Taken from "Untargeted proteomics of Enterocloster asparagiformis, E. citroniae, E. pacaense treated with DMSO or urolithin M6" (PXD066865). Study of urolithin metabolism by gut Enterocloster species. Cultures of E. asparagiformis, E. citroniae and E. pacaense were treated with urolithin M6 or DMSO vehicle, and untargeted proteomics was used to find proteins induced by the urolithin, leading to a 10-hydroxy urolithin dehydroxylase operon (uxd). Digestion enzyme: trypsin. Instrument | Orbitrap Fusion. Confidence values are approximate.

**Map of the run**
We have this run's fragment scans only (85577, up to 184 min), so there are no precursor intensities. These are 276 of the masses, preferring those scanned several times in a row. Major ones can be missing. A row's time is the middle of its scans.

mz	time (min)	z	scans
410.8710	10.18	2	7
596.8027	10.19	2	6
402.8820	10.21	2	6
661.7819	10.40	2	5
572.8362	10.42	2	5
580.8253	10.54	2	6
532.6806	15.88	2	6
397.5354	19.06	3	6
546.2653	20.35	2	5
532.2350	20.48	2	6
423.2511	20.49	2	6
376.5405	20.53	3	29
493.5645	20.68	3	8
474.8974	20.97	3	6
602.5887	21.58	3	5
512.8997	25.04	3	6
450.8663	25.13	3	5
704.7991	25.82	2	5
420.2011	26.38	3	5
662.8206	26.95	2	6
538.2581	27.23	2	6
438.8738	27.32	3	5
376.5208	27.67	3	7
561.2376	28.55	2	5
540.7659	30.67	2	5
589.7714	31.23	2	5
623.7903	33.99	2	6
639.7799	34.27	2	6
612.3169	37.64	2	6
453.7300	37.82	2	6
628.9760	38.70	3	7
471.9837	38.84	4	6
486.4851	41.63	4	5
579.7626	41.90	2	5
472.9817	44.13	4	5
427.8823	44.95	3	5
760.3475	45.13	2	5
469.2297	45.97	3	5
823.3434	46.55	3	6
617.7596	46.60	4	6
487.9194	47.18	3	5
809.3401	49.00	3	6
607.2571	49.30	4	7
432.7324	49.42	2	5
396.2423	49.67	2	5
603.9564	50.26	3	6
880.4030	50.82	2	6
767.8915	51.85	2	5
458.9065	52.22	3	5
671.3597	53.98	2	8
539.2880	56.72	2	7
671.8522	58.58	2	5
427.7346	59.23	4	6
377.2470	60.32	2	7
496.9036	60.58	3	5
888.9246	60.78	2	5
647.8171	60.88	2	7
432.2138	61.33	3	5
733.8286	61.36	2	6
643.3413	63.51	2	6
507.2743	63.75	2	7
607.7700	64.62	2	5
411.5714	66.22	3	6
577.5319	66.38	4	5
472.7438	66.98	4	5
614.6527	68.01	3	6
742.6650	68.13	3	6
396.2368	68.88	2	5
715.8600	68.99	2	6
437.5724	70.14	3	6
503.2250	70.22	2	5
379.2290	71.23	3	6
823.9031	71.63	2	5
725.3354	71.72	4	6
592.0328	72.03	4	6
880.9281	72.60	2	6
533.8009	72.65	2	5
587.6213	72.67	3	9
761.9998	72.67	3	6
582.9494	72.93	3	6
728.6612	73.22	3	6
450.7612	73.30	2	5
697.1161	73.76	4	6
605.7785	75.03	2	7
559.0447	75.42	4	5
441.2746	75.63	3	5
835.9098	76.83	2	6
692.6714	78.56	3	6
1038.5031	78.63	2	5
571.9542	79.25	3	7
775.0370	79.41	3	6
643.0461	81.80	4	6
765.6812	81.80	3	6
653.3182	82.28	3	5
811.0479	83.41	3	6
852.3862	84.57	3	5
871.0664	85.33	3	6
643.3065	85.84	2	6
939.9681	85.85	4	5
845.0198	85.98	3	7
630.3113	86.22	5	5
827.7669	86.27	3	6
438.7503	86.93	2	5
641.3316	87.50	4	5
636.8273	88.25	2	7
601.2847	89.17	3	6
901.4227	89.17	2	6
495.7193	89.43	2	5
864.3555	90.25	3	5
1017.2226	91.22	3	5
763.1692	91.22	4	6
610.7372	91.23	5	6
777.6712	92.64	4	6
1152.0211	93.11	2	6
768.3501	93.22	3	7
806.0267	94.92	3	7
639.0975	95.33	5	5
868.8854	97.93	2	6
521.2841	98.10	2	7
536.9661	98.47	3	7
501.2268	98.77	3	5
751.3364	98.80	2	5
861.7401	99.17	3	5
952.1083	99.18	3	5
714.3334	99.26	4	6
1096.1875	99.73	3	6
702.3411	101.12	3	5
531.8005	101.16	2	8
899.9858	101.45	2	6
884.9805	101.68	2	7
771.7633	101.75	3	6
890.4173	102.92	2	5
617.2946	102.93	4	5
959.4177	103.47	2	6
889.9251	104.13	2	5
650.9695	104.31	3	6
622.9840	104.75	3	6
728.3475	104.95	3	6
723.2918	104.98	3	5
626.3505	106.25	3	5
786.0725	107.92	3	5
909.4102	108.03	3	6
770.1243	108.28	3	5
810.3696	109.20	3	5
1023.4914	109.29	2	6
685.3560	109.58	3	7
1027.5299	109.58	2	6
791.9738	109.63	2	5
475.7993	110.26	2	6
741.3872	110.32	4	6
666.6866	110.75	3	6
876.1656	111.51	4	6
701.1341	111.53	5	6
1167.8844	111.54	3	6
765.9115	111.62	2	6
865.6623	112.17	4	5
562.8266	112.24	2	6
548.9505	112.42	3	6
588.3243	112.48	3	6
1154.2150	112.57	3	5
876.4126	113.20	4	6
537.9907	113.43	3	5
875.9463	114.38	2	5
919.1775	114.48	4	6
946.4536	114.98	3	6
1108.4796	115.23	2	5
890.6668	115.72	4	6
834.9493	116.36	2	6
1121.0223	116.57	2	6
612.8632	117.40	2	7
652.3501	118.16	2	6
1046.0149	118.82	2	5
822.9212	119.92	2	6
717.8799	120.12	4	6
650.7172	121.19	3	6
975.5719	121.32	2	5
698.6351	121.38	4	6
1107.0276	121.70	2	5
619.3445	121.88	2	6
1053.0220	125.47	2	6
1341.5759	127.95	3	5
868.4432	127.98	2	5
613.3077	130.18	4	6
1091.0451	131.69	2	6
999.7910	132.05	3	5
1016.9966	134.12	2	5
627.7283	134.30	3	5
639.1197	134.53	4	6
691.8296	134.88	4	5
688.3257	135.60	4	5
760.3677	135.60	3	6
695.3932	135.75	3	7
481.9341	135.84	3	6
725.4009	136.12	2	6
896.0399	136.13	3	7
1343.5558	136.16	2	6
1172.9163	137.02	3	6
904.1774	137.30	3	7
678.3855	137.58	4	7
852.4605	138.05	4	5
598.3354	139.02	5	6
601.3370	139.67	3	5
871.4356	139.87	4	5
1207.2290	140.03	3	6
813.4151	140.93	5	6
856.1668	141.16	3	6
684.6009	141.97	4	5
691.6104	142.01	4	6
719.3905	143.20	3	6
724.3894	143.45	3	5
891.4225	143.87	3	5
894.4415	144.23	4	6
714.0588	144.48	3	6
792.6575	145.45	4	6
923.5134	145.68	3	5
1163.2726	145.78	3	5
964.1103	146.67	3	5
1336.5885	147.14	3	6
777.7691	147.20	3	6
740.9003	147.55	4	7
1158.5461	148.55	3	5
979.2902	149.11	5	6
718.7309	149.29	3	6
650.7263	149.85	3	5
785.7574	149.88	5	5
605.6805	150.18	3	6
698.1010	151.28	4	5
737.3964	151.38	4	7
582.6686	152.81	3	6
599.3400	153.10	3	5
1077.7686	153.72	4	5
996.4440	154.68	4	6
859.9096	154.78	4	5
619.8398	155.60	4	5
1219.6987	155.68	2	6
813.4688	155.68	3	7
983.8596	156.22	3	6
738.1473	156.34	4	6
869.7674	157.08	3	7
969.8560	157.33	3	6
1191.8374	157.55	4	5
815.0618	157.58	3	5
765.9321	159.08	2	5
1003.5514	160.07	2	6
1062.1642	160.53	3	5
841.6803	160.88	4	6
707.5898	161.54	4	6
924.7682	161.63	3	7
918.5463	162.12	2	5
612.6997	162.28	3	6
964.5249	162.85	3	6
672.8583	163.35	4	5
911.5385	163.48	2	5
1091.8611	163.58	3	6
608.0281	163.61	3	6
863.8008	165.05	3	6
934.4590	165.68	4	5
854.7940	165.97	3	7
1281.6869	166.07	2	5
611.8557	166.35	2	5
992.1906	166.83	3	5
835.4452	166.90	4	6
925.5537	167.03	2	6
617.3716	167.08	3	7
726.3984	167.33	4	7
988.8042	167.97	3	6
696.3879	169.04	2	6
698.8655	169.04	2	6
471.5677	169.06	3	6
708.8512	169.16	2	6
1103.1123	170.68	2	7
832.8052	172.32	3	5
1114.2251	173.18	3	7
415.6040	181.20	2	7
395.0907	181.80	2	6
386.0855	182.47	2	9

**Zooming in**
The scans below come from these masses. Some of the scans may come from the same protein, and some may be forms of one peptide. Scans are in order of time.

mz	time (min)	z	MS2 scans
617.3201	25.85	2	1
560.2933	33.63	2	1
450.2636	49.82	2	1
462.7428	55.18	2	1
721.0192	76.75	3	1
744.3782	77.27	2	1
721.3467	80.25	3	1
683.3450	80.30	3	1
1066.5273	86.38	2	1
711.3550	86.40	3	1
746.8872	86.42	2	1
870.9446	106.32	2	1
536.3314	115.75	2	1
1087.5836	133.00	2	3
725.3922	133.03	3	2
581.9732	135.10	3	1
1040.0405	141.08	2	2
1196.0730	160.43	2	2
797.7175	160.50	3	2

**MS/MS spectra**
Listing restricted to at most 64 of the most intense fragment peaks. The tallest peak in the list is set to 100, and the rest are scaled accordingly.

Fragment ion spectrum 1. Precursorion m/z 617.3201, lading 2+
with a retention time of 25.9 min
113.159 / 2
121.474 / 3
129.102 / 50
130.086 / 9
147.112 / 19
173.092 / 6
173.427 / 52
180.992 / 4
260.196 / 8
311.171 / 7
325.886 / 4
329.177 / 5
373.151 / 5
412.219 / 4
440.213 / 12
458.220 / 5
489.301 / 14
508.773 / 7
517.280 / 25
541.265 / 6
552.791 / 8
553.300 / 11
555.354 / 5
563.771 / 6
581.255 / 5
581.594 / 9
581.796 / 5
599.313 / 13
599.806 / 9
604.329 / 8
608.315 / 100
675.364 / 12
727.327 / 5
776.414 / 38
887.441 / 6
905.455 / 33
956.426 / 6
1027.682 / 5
Fragment annotation: y1-18 129.102; y1-17 130.086; y1 147.112; a2 173.092; y2 260.196; b3-18 311.171; b3 329.177; b4-18 440.213; b4 458.220; y4 489.301; y9^2 517.280; b5-18 541.265; y10^2 552.791; y5 604.329; p-18^2 608.315; y6 675.364; b7-18 727.327; y7 776.414; y8-18 887.441; y8 905.455; b9-18 956.426
Peptide: EAKETADQTIK
Conf.: 99%
Competing matches: n/a
Source protein: Endonuclease MutS2 (mutS2, A0ABV1D5H0, Enterocloster hominis)

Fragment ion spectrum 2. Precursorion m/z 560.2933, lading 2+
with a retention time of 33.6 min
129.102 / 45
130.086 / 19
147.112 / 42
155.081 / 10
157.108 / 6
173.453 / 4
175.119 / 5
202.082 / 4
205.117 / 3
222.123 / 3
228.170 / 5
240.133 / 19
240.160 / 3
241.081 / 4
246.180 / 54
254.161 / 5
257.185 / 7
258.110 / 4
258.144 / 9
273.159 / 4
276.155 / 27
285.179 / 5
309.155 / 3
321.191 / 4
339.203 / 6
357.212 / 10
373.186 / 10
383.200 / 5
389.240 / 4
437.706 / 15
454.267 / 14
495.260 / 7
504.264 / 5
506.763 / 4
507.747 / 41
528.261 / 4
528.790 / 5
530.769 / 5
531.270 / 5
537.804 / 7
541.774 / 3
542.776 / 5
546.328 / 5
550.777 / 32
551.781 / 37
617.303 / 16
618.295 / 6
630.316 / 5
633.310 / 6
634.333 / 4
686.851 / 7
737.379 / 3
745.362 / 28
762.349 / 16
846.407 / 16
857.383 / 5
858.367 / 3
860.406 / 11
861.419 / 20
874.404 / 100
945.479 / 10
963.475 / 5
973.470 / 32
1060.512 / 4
Fragment annotation: y1-18 129.102; y1-17 130.086; y1 147.112; y2-18 228.170; y2 246.180; b2 254.161; QE internal 258.110; b5^2 309.155; y3-18 357.212; b6^2 373.186; b3 383.200; b7^2 437.706; b4-18 528.261; p-17^2 551.781; b5 617.303; y6 737.379; b6 745.362; a7 846.407; b7-17 857.383; b7 874.404; a8 945.479; y8 963.475; b8 973.470
Peptide: RPEYAQEVK
Conf.: 99%
Competing matches: n/a
Source protein: Alpha-1,4 glucan phosphorylase (WMQ36_22460, A0ABV1DBI9, Enterocloster hominis)

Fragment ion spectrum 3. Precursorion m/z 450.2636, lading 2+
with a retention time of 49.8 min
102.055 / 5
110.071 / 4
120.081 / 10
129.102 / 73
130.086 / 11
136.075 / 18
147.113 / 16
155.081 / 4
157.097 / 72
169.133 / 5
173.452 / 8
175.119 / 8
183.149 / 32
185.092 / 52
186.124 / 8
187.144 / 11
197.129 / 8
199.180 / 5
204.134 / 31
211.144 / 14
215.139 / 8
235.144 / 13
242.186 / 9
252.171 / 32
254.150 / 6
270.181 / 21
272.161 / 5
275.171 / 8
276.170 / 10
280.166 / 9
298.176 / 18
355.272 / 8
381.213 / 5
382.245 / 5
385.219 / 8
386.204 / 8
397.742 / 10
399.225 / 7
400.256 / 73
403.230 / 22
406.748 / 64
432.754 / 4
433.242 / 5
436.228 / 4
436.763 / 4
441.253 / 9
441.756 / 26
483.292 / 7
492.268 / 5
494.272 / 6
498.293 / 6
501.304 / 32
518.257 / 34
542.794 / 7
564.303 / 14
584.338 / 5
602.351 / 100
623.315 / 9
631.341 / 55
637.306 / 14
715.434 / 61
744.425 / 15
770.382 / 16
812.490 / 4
Fragment annotation: y1-18 129.102; y1-17 130.086; y1 147.113; a2 157.097; PV-28 internal 169.133; PI-28 internal 183.149; b2 185.092; y2-18 186.124; IT-28 internal 187.144; PV internal 197.129; y2 204.134; PI internal 211.144; IT internal 215.139; PVG internal 254.150; a3 270.181; b3-18 280.166; b3 298.176; b4-18 381.213; y4-18 382.245; y8-18^2 397.742; b4 399.225; y4 400.256; y8^2 406.748; p-18^2 441.253; y5-18 483.292; y5 501.304; y6-18 584.338; y6 602.351; y7 715.434; y8 812.490
Peptide: SPITTPVGK
Conf.: 99%
Competing matches: n/a
Source protein: Isocitrate/homoisocitrate dehydrogenase (CLOSTASPAR_05751, C0D902, [Clostridium] asparagiforme)

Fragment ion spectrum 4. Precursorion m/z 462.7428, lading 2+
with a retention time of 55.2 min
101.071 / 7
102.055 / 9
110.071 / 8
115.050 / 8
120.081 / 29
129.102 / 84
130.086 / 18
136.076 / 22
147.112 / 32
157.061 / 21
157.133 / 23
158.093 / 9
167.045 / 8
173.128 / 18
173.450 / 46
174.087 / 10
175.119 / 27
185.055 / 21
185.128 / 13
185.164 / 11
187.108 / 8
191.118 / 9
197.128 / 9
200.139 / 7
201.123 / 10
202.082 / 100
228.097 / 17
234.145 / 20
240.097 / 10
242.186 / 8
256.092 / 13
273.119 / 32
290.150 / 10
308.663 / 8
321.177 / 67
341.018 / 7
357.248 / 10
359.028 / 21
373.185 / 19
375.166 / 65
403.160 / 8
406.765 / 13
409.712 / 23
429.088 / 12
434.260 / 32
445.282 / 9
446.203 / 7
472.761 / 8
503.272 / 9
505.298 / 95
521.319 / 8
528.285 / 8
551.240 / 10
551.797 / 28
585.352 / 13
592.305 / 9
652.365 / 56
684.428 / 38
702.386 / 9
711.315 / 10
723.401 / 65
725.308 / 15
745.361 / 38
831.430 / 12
Fragment annotation: immonium F 120.081; y1-18 129.102; y1-17 130.086; y1 147.112; AI-28 internal 157.133; IS-28 internal 173.128; a2 174.087; b2-17 185.055; AI internal 185.128; IS internal 201.123; b2 202.082; y2 234.145; b3-17 256.092; b3 273.119; AFA internal 290.150; y3 321.177; b4-17 403.160; y4 434.260; y5 505.298; y6 652.365; y7 723.401
Peptide: SNAFAISSK
Conf.: 99%
Competing matches: n/a
Source protein: Endonuclease MutS2 (mutS2, A0ABV1D5H0, Enterocloster hominis)

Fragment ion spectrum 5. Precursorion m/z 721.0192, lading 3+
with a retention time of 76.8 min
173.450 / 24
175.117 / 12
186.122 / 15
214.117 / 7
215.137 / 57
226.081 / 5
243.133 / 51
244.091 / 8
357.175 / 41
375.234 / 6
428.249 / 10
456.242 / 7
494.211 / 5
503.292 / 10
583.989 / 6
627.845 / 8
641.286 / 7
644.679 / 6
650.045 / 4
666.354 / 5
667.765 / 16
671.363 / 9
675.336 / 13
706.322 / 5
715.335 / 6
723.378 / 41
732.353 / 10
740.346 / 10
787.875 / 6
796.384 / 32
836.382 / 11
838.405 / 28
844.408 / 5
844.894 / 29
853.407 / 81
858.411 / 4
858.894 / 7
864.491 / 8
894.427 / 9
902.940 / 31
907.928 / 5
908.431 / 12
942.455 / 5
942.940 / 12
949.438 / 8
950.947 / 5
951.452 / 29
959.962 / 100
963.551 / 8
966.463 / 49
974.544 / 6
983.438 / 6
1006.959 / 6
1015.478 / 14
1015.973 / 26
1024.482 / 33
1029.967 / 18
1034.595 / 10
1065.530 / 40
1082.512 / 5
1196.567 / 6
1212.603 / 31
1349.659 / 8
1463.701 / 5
Fragment annotation: y1 175.117; NV-28 internal 186.122; NV internal 214.117; a2 215.137; EN-18 internal 226.081; b2 243.133; EN internal 244.091; b3 357.175; y3 375.234; a4 428.249; b4 456.242; y4 503.292; y5 666.354; y11^2 675.336; p-17^3 715.335; y6 723.378; y12^2 732.353; y14-17^2 787.875; y14^2 796.384; y7 838.405; y15-18^2 844.408; y15-17^2 844.894; y15^2 853.407; y16-17^2 894.427; y16^2 902.940; b9 949.438; y17-18^2 950.947; y17-17^2 951.452; y17^2 959.962; y8 966.463; y18-18^2 1015.478; y18-17^2 1015.973; y18^2 1024.482; y9 1065.530; y10 1212.603; y11 1349.659; y12 1463.701
Peptide: IENVNGANHFVQDGYQTVR
Conf.: 99%
Competing matches: n/a
Source protein: Alpha-1,4 glucan phosphorylase (WMQ36_22460, A0ABV1DBI9, Enterocloster hominis)

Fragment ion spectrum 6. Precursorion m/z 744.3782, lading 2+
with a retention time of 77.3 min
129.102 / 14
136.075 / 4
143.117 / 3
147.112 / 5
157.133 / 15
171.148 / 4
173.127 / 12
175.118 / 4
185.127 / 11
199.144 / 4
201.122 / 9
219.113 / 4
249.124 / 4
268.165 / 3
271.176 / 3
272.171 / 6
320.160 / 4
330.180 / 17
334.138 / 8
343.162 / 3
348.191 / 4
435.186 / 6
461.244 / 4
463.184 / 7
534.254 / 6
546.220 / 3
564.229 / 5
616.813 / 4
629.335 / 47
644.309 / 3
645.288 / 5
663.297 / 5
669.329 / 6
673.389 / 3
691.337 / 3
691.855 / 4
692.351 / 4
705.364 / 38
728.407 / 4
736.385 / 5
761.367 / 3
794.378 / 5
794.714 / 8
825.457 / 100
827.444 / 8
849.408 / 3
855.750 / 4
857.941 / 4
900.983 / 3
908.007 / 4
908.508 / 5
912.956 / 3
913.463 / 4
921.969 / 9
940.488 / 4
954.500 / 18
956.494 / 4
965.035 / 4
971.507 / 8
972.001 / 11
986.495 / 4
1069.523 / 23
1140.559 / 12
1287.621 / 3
Fragment annotation: a2 173.127; y1 175.118; b2 201.122; FA internal 219.113; TF internal 249.124; VPA internal 268.165; TFA internal 320.160; b3-18 330.180; FAD internal 334.138; b3 348.191; TFAD internal 435.186; y4 461.244; FADE internal 463.184; b5 534.254; y6 629.335; b6-18 645.288; b6 663.297; y7 728.407; y8 825.457; y9 954.500; y10 1069.523; y11 1140.559; y12 1287.621
Peptide: VTFADEPVPAANTR
Conf.: 99%
Competing matches: n/a
Source protein: MupG family TIM beta-alpha barrel fold protein (WMQ36_10570, A0ABV1D4U9, Enterocloster hominis)

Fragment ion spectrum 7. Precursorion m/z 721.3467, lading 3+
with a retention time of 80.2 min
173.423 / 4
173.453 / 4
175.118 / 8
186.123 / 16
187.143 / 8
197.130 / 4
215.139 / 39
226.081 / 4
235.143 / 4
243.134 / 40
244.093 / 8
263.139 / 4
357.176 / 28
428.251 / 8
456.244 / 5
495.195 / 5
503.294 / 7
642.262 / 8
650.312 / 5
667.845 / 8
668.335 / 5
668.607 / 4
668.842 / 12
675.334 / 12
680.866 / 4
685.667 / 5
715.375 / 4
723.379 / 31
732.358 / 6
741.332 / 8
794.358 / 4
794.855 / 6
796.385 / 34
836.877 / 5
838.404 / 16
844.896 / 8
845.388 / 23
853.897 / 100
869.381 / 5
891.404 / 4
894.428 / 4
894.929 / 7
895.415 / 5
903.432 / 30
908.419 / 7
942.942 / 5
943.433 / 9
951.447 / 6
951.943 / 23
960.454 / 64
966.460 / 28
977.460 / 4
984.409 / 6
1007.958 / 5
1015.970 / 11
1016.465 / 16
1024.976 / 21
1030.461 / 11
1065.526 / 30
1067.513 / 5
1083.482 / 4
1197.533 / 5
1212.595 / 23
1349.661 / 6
Against scan 5, the neutral mass is about 0.98 Da heavier. Shared peaks include scan 5's y7, y8, y9, y10, y11, y11^2, y12^2 and y14^2. Shifted by that mass, divided by the ion's charge: that scan's y15^2 to 853.897, y16^2 to 903.432, y17^2 to 960.454, y18^2 to 1024.976.
Fragment annotation: y1 175.118; a2 215.139; EN-18 internal 226.081; b2 243.134; EN internal 244.093; b3 357.176; a4 428.251; b4 456.244; y4 503.294; y11^2 675.334; y6 723.379; y12^2 732.358; y14^2 796.385; y7 838.404; y15-18^2 844.896; y15-17^2 845.388; y15^2 853.897; y16-18^2 894.428; y16-18^2 isotope 894.929; y16^2 903.432; y17-18^2 951.447; y17-17^2 951.943; y17^2 960.454; y8 966.460; y18-18^2 1015.970; y18-17^2 1016.465; y18^2 1024.976; y9 1065.526; y10 1212.595; y11 1349.661
Peptide: IENVN[Deamidated]GANHFVQDGYQTVR
Conf.: 99%
Competing matches: n/a
Source protein: Alpha-1,4 glucan phosphorylase (WMQ36_22460, A0ABV1DBI9, Enterocloster hominis)

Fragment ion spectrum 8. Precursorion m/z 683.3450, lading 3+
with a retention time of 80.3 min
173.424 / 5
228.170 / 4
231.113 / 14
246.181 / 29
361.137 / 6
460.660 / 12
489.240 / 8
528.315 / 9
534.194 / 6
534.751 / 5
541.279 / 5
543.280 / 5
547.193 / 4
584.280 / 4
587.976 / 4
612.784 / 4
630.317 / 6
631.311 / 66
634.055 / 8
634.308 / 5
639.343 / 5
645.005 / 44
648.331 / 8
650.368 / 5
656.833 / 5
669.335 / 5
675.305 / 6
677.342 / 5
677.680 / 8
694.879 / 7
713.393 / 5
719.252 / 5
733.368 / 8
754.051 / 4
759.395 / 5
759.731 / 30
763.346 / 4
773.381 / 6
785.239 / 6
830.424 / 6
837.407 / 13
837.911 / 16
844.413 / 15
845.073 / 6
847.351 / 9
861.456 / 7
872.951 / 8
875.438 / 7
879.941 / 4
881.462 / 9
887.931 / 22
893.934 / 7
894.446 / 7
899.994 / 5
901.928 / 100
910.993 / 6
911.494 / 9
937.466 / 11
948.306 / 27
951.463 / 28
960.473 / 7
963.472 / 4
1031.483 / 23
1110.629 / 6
Compared with scan 2, this peptide measures about 928.44 Da heavier. The peaks in common include that scan's y2 and y8. Moved by the same mass, divided by the ion's charge: that scan's b5^2 to 773.381 (b13^2 here), b6^2 to 837.407 (b14^2 here), b7^2 to 901.928 (b15^2 here).
Fragment annotation: y2-18 228.170; y2 246.181; b9^2 543.280; y16^3 645.005; p-18^3 677.342; p-17^3 677.680; y11^2 694.879; y12^2 759.395; b13^2 773.381; b14^2 837.407; b14^2 isotope 837.911; y14-17^2 872.951; y14^2 881.462; b15^2 901.928; b16^2 951.463; y8 963.472
Peptide: DGNPFEIRRPEYAQEVK
Conf.: 90%
Competing matches: n/a
Source protein: Alpha-1,4 glucan phosphorylase (WMQ36_22460, A0ABV1DBI9, Enterocloster hominis)

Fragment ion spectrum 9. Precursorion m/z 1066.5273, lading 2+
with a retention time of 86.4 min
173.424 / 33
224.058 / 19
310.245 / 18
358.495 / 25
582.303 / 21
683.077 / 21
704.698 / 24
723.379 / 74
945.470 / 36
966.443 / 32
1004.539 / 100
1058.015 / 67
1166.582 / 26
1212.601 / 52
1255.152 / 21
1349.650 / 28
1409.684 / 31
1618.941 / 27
Fragment annotation: y6 723.379; y17^2 945.470; p-17^2 1058.015; b11 1166.582; y10 1212.601; y11 1349.650; b13 1409.684
Peptide: IENVGGVNHFVQDGYQTVR
Conf.: 90%
Competing matches: n/a
Source protein: a variant or close relative of Alpha-1,4 glucan phosphorylase (WMQ36_22460, A0ABV1DBI9, Enterocloster hominis)

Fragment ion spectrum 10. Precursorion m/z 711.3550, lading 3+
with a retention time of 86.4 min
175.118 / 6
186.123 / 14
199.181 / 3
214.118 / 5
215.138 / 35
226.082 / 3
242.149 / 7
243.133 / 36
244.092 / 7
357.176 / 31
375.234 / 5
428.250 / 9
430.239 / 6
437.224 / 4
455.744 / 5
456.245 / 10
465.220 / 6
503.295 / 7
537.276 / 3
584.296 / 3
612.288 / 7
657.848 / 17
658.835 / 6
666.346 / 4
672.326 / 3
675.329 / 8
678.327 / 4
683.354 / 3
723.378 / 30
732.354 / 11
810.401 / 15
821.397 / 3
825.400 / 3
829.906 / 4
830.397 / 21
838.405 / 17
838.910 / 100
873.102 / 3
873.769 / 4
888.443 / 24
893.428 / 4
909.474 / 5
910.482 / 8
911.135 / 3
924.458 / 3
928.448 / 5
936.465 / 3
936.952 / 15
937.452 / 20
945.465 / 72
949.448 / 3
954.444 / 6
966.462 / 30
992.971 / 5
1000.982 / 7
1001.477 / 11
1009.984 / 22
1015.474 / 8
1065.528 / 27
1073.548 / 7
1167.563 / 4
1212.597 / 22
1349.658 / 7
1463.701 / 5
Same neutral mass as scan 9, in a different charge state and at about the same time. Shared peaks include that scan's y6, y10, y11 and y17^2.
Fragment annotation: y1 175.118; NV-28 internal 186.123; NV internal 214.118; a2 215.138; EN-18 internal 226.082; b2 243.133; EN internal 244.092; b3 357.176; y3 375.234; a4 428.250; b4 456.245; y4 503.295; y11^2 675.329; y6 723.378; y12^2 732.354; y14^2 810.401; y15-18^2 829.906; y15-17^2 830.397; y7 838.405; y15^2 838.910; y16^2 888.443; y17-18^2 936.465; y17-17^2 936.952; y17-17^2 isotope 937.452; y17^2 945.465; y8 966.462; y18-18^2 1000.982; y18-17^2 1001.477; y18^2 1009.984; y9 1065.528; y10 1212.597; y11 1349.658; y12 1463.701
Peptide: IENVGGVNHFVQDGYQTVR
Conf.: 99%
Competing matches: n/a
Source protein: a variant or close relative of Alpha-1,4 glucan phosphorylase (WMQ36_22460, A0ABV1DBI9, Enterocloster hominis)

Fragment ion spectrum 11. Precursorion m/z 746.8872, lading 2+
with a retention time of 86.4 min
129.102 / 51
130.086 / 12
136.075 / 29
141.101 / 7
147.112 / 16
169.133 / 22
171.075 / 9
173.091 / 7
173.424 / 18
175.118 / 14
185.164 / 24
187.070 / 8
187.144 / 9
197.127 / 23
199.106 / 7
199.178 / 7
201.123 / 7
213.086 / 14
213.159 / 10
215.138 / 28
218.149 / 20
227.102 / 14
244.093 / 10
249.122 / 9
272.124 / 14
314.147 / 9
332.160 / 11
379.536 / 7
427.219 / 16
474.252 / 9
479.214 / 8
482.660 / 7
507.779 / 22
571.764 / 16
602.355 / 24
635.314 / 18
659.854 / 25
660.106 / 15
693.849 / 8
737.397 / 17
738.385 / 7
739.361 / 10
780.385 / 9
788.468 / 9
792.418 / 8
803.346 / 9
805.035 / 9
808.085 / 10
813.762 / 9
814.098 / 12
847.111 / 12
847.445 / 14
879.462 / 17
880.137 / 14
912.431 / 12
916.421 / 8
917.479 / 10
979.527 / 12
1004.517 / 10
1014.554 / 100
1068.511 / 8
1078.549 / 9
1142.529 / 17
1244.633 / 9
Fragment annotation: y1 175.118; b2 249.122; b3-18 332.160; b4 479.214; y9^2 507.779; y5 602.355; p-17^2 738.385; y7 788.468; y9 1014.554; y11 1244.633
Peptide: FTTEPESVTLNVR
Conf.: 60%
Competing matches: n/a
Source protein: Polygalacturonase (Pectinase) (CLOSTASPAR_06732, C0DBS5, [Clostridium] asparagiforme), if the peptide is right

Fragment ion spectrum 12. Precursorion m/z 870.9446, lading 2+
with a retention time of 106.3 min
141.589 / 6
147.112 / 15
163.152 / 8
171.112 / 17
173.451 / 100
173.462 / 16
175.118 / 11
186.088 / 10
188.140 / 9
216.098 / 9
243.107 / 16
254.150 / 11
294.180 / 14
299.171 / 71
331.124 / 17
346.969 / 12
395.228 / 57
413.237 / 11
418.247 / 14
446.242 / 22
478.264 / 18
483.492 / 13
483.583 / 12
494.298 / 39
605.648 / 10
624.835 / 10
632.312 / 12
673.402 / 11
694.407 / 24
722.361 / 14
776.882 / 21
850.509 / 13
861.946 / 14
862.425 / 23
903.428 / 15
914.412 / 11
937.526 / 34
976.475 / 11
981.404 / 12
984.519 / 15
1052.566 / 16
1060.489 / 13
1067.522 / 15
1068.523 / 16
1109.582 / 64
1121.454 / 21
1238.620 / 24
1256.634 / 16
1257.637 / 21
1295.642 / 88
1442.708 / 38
Fragment annotation: y1 147.112; b2 171.112; GQ internal 186.088; y2 294.180; b3 299.171; y3 395.228; b4 446.242; y4 494.298; b6 632.312; y6 694.407; y15-18^2 776.882; y8 850.509; p-18^2 861.946; p-17^2 862.425; y9 937.526; y10 1052.566; y11 1109.582; y12 1238.620; y13 1295.642; y14 1442.708
Peptide: LGQFGEGDSGVTVVTFK
Conf.: 99%
Competing matches: n/a
Source protein: Endonuclease MutS2 (mutS2, A0ABV1D5H0, Enterocloster hominis)

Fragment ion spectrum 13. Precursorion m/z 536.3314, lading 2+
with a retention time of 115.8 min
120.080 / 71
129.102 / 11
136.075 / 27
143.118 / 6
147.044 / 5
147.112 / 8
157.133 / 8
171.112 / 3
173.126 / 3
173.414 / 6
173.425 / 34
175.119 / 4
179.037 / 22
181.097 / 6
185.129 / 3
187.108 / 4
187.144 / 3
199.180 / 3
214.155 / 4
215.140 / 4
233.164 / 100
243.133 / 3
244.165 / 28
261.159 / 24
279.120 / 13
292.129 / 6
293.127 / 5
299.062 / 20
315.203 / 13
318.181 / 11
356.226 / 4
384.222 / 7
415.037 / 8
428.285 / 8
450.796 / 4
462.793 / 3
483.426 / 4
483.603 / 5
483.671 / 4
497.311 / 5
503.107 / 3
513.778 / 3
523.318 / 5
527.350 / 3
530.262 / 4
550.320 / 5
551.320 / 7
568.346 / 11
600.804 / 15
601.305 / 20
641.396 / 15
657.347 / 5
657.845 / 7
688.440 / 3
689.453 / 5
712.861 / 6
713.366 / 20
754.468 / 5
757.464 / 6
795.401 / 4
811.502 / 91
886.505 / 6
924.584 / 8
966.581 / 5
Fragment annotation: immonium F 120.080; y1-18 129.102; LG-28 internal 143.118; y1 147.112; LA-28 internal 157.133; LG internal 171.112; LA internal 185.129; a2 233.164; y2 244.165; b2 261.159; y3 315.203; b3 318.181; GLNV internal 384.222; y4 428.285; y9^2 462.793; y5 527.350; y6 641.396; b7 757.464; y8 811.502; y9 924.584
Peptide: FLGLNVLAPK
Conf.: 99%
Competing matches: n/a
Source protein: Polygalacturonase (Pectinase) (CLOSTASPAR_06732, C0DBS5, [Clostridium] asparagiforme)

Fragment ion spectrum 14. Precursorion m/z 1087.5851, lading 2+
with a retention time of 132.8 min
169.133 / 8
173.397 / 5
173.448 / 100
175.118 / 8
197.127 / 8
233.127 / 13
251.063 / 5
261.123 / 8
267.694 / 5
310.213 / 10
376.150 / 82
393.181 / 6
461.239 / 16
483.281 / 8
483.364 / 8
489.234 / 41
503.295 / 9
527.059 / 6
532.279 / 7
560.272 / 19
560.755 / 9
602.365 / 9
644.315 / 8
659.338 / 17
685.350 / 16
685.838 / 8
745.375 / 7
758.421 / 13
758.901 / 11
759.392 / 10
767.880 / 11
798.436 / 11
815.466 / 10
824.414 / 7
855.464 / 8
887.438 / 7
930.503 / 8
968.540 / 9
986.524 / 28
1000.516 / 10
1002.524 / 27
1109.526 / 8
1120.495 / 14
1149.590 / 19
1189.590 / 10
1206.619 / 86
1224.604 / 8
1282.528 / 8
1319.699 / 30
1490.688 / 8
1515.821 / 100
Fragment annotation: VP-28 internal 169.133; y1 175.118; VP internal 197.127; PY-28 internal 233.127; PY internal 261.123; LPV internal 310.213; PYD internal 376.150; PYDL internal 489.234; y4 503.295; y5 602.365; b6 659.338; PYDLPV internal 685.350; y14^2 758.421; y7-17 798.436; y7 815.466; b8 855.464; b9 968.540; y9 986.524; y18^2 1002.524; y10 1149.590; y11-17 1189.590; y11 1206.619; y12 1319.699; y14 1515.821
Peptide: AVPYDLPVIGYGNNVVNTLR
Conf.: 99%
Competing matches: n/a
Source protein: Alpha-1,4 glucan phosphorylase (WMQ36_22460, A0ABV1DBI9, Enterocloster hominis)

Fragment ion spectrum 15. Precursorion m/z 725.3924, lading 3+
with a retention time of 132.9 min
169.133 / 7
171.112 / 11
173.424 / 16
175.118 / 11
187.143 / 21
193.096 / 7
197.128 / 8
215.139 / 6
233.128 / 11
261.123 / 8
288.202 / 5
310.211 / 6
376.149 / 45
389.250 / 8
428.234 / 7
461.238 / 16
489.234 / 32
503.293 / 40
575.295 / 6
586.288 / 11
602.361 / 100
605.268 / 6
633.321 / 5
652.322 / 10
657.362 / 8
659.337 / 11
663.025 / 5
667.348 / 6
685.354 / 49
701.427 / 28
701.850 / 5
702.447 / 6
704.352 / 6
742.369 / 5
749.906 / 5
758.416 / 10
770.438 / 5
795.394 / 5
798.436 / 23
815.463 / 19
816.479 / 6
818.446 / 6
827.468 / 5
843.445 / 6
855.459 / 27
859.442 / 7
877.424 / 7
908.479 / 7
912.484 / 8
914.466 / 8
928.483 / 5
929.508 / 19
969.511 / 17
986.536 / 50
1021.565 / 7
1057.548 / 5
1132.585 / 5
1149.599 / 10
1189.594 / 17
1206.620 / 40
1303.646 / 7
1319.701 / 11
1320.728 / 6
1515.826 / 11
Same neutral mass as scan 14, at another charge and at about the same time. Shared peaks include that scan's y5, y7, y9, y10, y11, y12, y14 and y14^2.
Fragment annotation: VP-28 internal 169.133; b2 171.112; y1 175.118; TL-28 internal 187.143; VP internal 197.128; TL internal 215.139; PY-28 internal 233.128; PY internal 261.123; y2 288.202; LPV internal 310.211; PYD internal 376.149; y3 389.250; PYDL internal 489.234; y4 503.293; y10^2 575.295; PYDLP internal 586.288; y5 602.361; b6 659.337; PYDLPV internal 685.354; y6 701.427; y14-17^2 749.906; y14^2 758.416; y7-17 798.436; y7 815.463; a8 827.468; b8 855.459; y8-17 912.484; y8 929.508; y9-17 969.511; y9 986.536; y10-17 1132.585; y10 1149.599; y11-17 1189.594; y11 1206.620; y12 1319.701; y14 1515.826
Peptide: AVPYDLPVIGYGNNVVNTLR
Conf.: 99%
Competing matches: n/a
Source protein: Alpha-1,4 glucan phosphorylase (WMQ36_22460, A0ABV1DBI9, Enterocloster hominis)

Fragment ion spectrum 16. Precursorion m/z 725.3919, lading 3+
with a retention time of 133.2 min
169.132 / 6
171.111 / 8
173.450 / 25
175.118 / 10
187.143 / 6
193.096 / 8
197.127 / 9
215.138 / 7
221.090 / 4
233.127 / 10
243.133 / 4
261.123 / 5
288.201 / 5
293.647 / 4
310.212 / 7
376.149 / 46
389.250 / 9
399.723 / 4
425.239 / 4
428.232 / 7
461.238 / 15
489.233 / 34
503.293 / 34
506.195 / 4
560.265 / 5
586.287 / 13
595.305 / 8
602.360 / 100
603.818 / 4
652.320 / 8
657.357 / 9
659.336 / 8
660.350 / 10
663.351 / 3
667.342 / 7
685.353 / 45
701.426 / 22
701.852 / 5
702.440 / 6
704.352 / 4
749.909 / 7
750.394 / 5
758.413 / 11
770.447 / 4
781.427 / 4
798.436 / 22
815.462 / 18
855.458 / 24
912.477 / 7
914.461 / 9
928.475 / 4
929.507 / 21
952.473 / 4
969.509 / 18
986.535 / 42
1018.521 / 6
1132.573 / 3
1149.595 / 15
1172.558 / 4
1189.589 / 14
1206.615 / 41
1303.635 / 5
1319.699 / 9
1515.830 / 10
Same precursor as scan 15 and at about the same time. Recurring here: scan 15's y7, y8, y9, y10, y11, y12, y14 and y14^2.
Fragment annotation: VP-28 internal 169.132; b2 171.111; y1 175.118; TL-28 internal 187.143; GY-28 internal 193.096; VP internal 197.127; TL internal 215.138; GY internal 221.090; PY-28 internal 233.127; PY internal 261.123; y2 288.201; LPV internal 310.212; PYD internal 376.149; y3 389.250; y7-17^2 399.723; DLPV internal 425.239; PYDL internal 489.233; y4 503.293; PYDLP internal 586.287; y11-17^2 595.305; y5 602.360; y11^2 603.818; b6 659.336; y12^2 660.350; PYDLPV internal 685.353; y6 701.426; y14-17^2 749.909; y14^2 758.413; y7-17 798.436; y7 815.462; b8 855.458; y8-17 912.477; y8 929.507; y9-17 969.509; y9 986.535; y10-17 1132.573; y10 1149.595; y11-17 1189.589; y11 1206.615; y12 1319.699; y14 1515.830
Peptide: AVPYDLPVIGYGNNVVNTLR
Conf.: 99%
Competing matches: n/a
Source protein: Alpha-1,4 glucan phosphorylase (WMQ36_22460, A0ABV1DBI9, Enterocloster hominis)

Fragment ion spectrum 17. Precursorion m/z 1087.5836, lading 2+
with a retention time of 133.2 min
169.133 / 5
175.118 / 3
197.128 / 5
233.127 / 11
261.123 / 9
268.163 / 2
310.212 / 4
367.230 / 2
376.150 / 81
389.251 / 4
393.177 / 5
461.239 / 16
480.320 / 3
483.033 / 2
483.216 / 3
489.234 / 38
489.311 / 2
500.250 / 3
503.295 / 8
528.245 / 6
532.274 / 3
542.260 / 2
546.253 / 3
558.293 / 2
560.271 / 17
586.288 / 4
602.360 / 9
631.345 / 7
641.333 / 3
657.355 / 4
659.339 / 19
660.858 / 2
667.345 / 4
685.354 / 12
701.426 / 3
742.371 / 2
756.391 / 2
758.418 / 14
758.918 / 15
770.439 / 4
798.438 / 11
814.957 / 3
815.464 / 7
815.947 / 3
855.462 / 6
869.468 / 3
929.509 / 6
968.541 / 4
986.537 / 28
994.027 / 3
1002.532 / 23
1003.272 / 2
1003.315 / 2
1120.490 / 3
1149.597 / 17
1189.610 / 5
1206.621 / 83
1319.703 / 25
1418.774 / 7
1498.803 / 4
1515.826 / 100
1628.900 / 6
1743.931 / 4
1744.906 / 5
The same neutral mass as scan 16, at another charge and at about the same time. The peaks in common include that scan's y7, y8, y9, y10, y11, y12, y14 and y14^2.
Fragment annotation: VP-28 internal 169.133; y1 175.118; VP internal 197.128; PY-28 internal 233.127; PY internal 261.123; b3 268.163; LPV internal 310.212; PVIG internal 367.230; PYD internal 376.150; y3 389.251; PYDL internal 489.234; y4 503.295; b5-18 528.245; b5 546.253; PYDLP internal 586.288; y5 602.360; a6 631.345; b6-18 641.333; b6 659.339; PYDLPV internal 685.354; y6 701.426; b7 756.391; y14^2 758.418; y14^2 isotope 758.918; y7-17 798.438; y15^2 814.957; y7 815.464; b8 855.462; y8 929.509; b9 968.541; y9 986.537; y18-17^2 994.027; y18^2 1002.532; y10 1149.597; y11-17 1189.610; y11 1206.621; y12 1319.703; y13 1418.774; y14-17 1498.803; y14 1515.826; y15 1628.900; y16 1743.931
Peptide: AVPYDLPVIGYGNNVVNTLR
Conf.: 99%
Competing matches: n/a
Source protein: Alpha-1,4 glucan phosphorylase (WMQ36_22460, A0ABV1DBI9, Enterocloster hominis)

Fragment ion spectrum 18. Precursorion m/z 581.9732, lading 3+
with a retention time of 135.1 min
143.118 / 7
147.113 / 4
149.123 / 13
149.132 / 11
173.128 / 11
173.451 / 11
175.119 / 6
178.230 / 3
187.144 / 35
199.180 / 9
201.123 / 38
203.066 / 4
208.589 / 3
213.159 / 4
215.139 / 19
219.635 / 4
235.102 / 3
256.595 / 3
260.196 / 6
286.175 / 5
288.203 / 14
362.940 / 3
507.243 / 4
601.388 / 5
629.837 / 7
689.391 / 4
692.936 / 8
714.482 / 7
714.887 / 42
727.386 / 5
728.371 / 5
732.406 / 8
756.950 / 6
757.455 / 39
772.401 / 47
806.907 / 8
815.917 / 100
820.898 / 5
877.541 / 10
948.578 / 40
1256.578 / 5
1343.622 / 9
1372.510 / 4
Fragment annotation: a2 173.128; y1 175.119; b2 201.123; SD internal 203.066; y2 288.203; y9^2 629.837; y11^2 714.887; y12^2 772.401; y13-18^2 806.907; y13^2 815.917
Peptide: ISDGLFRDIFYEIR
Conf.: 98%
Competing matches: n/a
Source protein: Isocitrate/homoisocitrate dehydrogenase (CLOSTASPAR_05751, C0D902, [Clostridium] asparagiforme)

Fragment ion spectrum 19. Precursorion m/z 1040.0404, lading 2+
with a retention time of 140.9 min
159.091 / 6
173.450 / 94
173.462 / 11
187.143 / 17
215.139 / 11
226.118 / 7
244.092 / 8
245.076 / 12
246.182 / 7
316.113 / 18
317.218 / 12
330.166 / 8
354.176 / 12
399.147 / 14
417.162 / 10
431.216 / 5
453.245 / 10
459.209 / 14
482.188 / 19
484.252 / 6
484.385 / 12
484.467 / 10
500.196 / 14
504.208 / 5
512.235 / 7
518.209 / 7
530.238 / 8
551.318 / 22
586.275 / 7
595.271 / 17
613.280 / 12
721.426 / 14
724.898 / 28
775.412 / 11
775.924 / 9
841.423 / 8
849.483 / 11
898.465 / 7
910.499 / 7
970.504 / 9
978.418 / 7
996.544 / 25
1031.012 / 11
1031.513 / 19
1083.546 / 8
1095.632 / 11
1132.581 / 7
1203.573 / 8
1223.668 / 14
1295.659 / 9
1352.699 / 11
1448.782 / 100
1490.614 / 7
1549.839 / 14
Fragment annotation: a2 187.143; b2 215.139; PQ internal 226.118; DE internal 245.076; y2 246.182; DEA internal 316.113; y3 317.218; b3 330.166; PQQ internal 354.176; DEAT internal 417.162; a4 431.216; PQQV internal 453.245; b4 459.209; b5-18 512.235; b5 530.238; y5 551.318; b6-18 613.280; y7 721.426; y13^2 724.898; y14^2 775.412; y8 849.483; y9 996.544; p-17^2 1031.513; b10 1083.546; y10 1095.632; y11 1223.668; y13 1448.782; y14 1549.839
Peptide: TIDEATPQQVFQAVAYAVK
Conf.: 99%
Competing matches: n/a
Source protein: Alpha-1,4 glucan phosphorylase (WMQ36_22460, A0ABV1DBI9, Enterocloster hominis)

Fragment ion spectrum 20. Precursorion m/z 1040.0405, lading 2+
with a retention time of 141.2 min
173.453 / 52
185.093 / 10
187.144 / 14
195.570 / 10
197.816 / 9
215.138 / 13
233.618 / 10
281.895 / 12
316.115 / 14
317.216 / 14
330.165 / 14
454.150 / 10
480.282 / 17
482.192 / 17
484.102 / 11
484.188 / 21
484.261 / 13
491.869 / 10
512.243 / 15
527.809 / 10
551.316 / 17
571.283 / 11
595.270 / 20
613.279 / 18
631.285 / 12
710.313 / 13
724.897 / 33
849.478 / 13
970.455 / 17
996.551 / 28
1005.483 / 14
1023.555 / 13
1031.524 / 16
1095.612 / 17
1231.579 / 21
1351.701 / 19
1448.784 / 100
Same precursor as scan 19 and at about the same time. Recurring here: scan 19's b3, y3, y5, y8, y9, y10, y13 and y13^2.
Fragment annotation: a2 187.144; b2 215.138; DEA internal 316.115; y3 317.216; b3 330.165; y4 480.282; y5 551.316; b6-18 613.279; b6 631.285; y13^2 724.897; y8 849.478; y9 996.551; p-17^2 1031.524; y10 1095.612; y13 1448.784
Peptide: TIDEATPQQVFQAVAYAVK
Conf.: 99%
Competing matches: n/a
Source protein: Alpha-1,4 glucan phosphorylase (WMQ36_22460, A0ABV1DBI9, Enterocloster hominis)

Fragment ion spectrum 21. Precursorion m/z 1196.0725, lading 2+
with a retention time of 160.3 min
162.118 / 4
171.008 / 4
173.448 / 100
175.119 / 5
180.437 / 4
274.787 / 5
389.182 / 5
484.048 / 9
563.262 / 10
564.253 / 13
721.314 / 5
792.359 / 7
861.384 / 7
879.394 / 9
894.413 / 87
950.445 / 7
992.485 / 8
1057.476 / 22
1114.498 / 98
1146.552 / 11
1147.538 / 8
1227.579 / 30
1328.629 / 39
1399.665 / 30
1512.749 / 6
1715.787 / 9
Fragment annotation: y1 175.119; GYPA internal 389.182; y5 563.262; b5 564.253; b7 792.359; b8-18 861.384; b8 879.394; y8 894.413; y9 1057.476; y10 1114.498; b11-18 1146.552; y11 1227.579; y12 1328.629; y13 1399.665; y14 1512.749
Peptide: LAAC[+58.0055]FLDSLATLGYPAYGC[+58.0055]GIR
Conf.: 90%
Competing matches: n/a
Source protein: Alpha-1,4 glucan phosphorylase (WMQ36_22460, A0ABV1DBI9, Enterocloster hominis)

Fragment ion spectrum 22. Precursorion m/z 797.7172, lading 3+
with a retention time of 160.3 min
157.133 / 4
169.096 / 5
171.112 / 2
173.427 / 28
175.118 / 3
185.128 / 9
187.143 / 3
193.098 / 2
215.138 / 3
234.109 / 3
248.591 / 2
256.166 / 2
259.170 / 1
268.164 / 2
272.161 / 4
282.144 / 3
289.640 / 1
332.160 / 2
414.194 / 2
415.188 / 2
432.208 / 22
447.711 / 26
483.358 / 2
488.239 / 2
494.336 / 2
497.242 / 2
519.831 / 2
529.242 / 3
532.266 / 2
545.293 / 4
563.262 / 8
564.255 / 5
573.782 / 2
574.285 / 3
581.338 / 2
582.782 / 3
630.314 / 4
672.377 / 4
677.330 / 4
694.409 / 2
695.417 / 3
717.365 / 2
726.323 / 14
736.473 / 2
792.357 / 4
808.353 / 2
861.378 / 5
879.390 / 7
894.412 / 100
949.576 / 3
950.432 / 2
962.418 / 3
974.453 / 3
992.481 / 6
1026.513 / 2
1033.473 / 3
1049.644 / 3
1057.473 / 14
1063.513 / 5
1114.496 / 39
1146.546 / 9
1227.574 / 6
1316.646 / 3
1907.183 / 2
Same neutral mass as scan 21, at another charge and at about the same time. Recurring here: that scan's b7, b8, y1, y5, y8, y9, y10 and y11.
Fragment annotation: a2 157.133; PA internal 169.096; LG internal 171.112; y1 175.118; b2 185.128; TL-28 internal 187.143; TL internal 215.138; b3 256.166; SLA internal 272.161; YPA internal 332.160; y8^2 447.711; y9^2 529.242; y5 563.262; b5 564.255; b6 677.330; y6 726.323; b7 792.357; b8-18 861.378; b8 879.390; y8 894.412; b9-18 974.453; b9 992.481; y9 1057.473; b10 1063.513; y10 1114.496; b11-18 1146.546; y11 1227.574; b13-18 1316.646
Peptide: LAAC[+58.0055]FLDSLATLGYPAYGC[+58.0055]GIR
Conf.: 90%
Competing matches: n/a
Source protein: Alpha-1,4 glucan phosphorylase (WMQ36_22460, A0ABV1DBI9, Enterocloster hominis)

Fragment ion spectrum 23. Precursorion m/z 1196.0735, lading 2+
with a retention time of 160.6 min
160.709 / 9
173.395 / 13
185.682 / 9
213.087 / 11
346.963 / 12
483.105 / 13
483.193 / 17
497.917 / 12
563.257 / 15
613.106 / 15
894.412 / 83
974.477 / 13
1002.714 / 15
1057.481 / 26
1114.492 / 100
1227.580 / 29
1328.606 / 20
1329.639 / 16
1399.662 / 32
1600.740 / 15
The same precursor as scan 21 and at about the same time. The peaks in common include that scan's y5, y8, y9, y10, y11 and y13.
Fragment annotation: y5 563.257; y8 894.412; y9 1057.481; y10 1114.492; y11 1227.580; y13 1399.662
Peptide: LAAC[+58.0055]FLDSLATLGYPAYGC[+58.0055]GIR
Conf.: 90%
Competing matches: n/a
Source protein: Alpha-1,4 glucan phosphorylase (WMQ36_22460, A0ABV1DBI9, Enterocloster hominis)

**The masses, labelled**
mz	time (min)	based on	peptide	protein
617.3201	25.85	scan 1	EAKETADQTIK	mutS2
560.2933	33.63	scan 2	RPEYAQEVK	Alpha-1,4 glucan phosphorylase (A0ABV1DBI9)
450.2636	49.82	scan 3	SPITTPVGK	Isocitrate/homoisocitrate dehydrogenase (C0D902)
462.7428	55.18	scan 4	SNAFAISSK	mutS2
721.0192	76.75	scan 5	IENVNGANHFVQDGYQTVR	Alpha-1,4 glucan phosphorylase (A0ABV1DBI9)
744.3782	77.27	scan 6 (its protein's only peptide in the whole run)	VTFADEPVPAANTR	MupG family TIM beta-alpha barrel fold protein (A0ABV1D4U9) (rests on one peptide)
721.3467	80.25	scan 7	IENVN[Deamidated]GANHFVQDGYQTVR	Alpha-1,4 glucan phosphorylase (A0ABV1DBI9)
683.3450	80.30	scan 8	DGNPFEIRRPEYAQEVK	Alpha-1,4 glucan phosphorylase (A0ABV1DBI9)
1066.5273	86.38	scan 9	IENVGGVNHFVQDGYQTVR	a variant or close relative of Alpha-1,4 glucan phosphorylase (A0ABV1DBI9)
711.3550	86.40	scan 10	IENVGGVNHFVQDGYQTVR	a variant or close relative of Alpha-1,4 glucan phosphorylase (A0ABV1DBI9)
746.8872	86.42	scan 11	FTTEPESVTLNVR (uncertain)	Polygalacturonase (Pectinase) (C0DBS5), if the peptide is right
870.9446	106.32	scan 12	LGQFGEGDSGVTVVTFK	mutS2
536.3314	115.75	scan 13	FLGLNVLAPK	Polygalacturonase (Pectinase) (C0DBS5)
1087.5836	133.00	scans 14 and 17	AVPYDLPVIGYGNNVVNTLR	Alpha-1,4 glucan phosphorylase (A0ABV1DBI9)
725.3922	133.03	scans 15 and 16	AVPYDLPVIGYGNNVVNTLR	Alpha-1,4 glucan phosphorylase (A0ABV1DBI9)
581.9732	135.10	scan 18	ISDGLFRDIFYEIR	Isocitrate/homoisocitrate dehydrogenase (C0D902)
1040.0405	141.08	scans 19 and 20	TIDEATPQQVFQAVAYAVK	Alpha-1,4 glucan phosphorylase (A0ABV1DBI9)
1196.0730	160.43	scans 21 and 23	LAAC[+58.0055]FLDSLATLGYPAYGC[+58.0055]GIR	Alpha-1,4 glucan phosphorylase (A0ABV1DBI9)
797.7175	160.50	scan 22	LAAC[+58.0055]FLDSLATLGYPAYGC[+58.0055]GIR	Alpha-1,4 glucan phosphorylase (A0ABV1DBI9)

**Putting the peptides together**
- Scans 1, 4 and 12: 3 peptides of Endonuclease MutS2 (mutS2, A0ABV1D5H0, Enterocloster hominis). These scans cover residues 525-533, 618-628 and 827-843 of its 843 residues.
- Scans 2, 5, 7, 8, 9, 10, 14, 15, 16, 17, 19, 20, 21, 22 and 23: 7 peptides of Alpha-1,4 glucan phosphorylase (WMQ36_22460, A0ABV1DBI9, Enterocloster hominis) or of its close relatives.
- Scans 3 and 18: 2 peptides of Isocitrate/homoisocitrate dehydrogenase (CLOSTASPAR_05751, C0D902, [Clostridium] asparagiforme). These scans cover residues 98-106 and 207-220 of its 362 residues.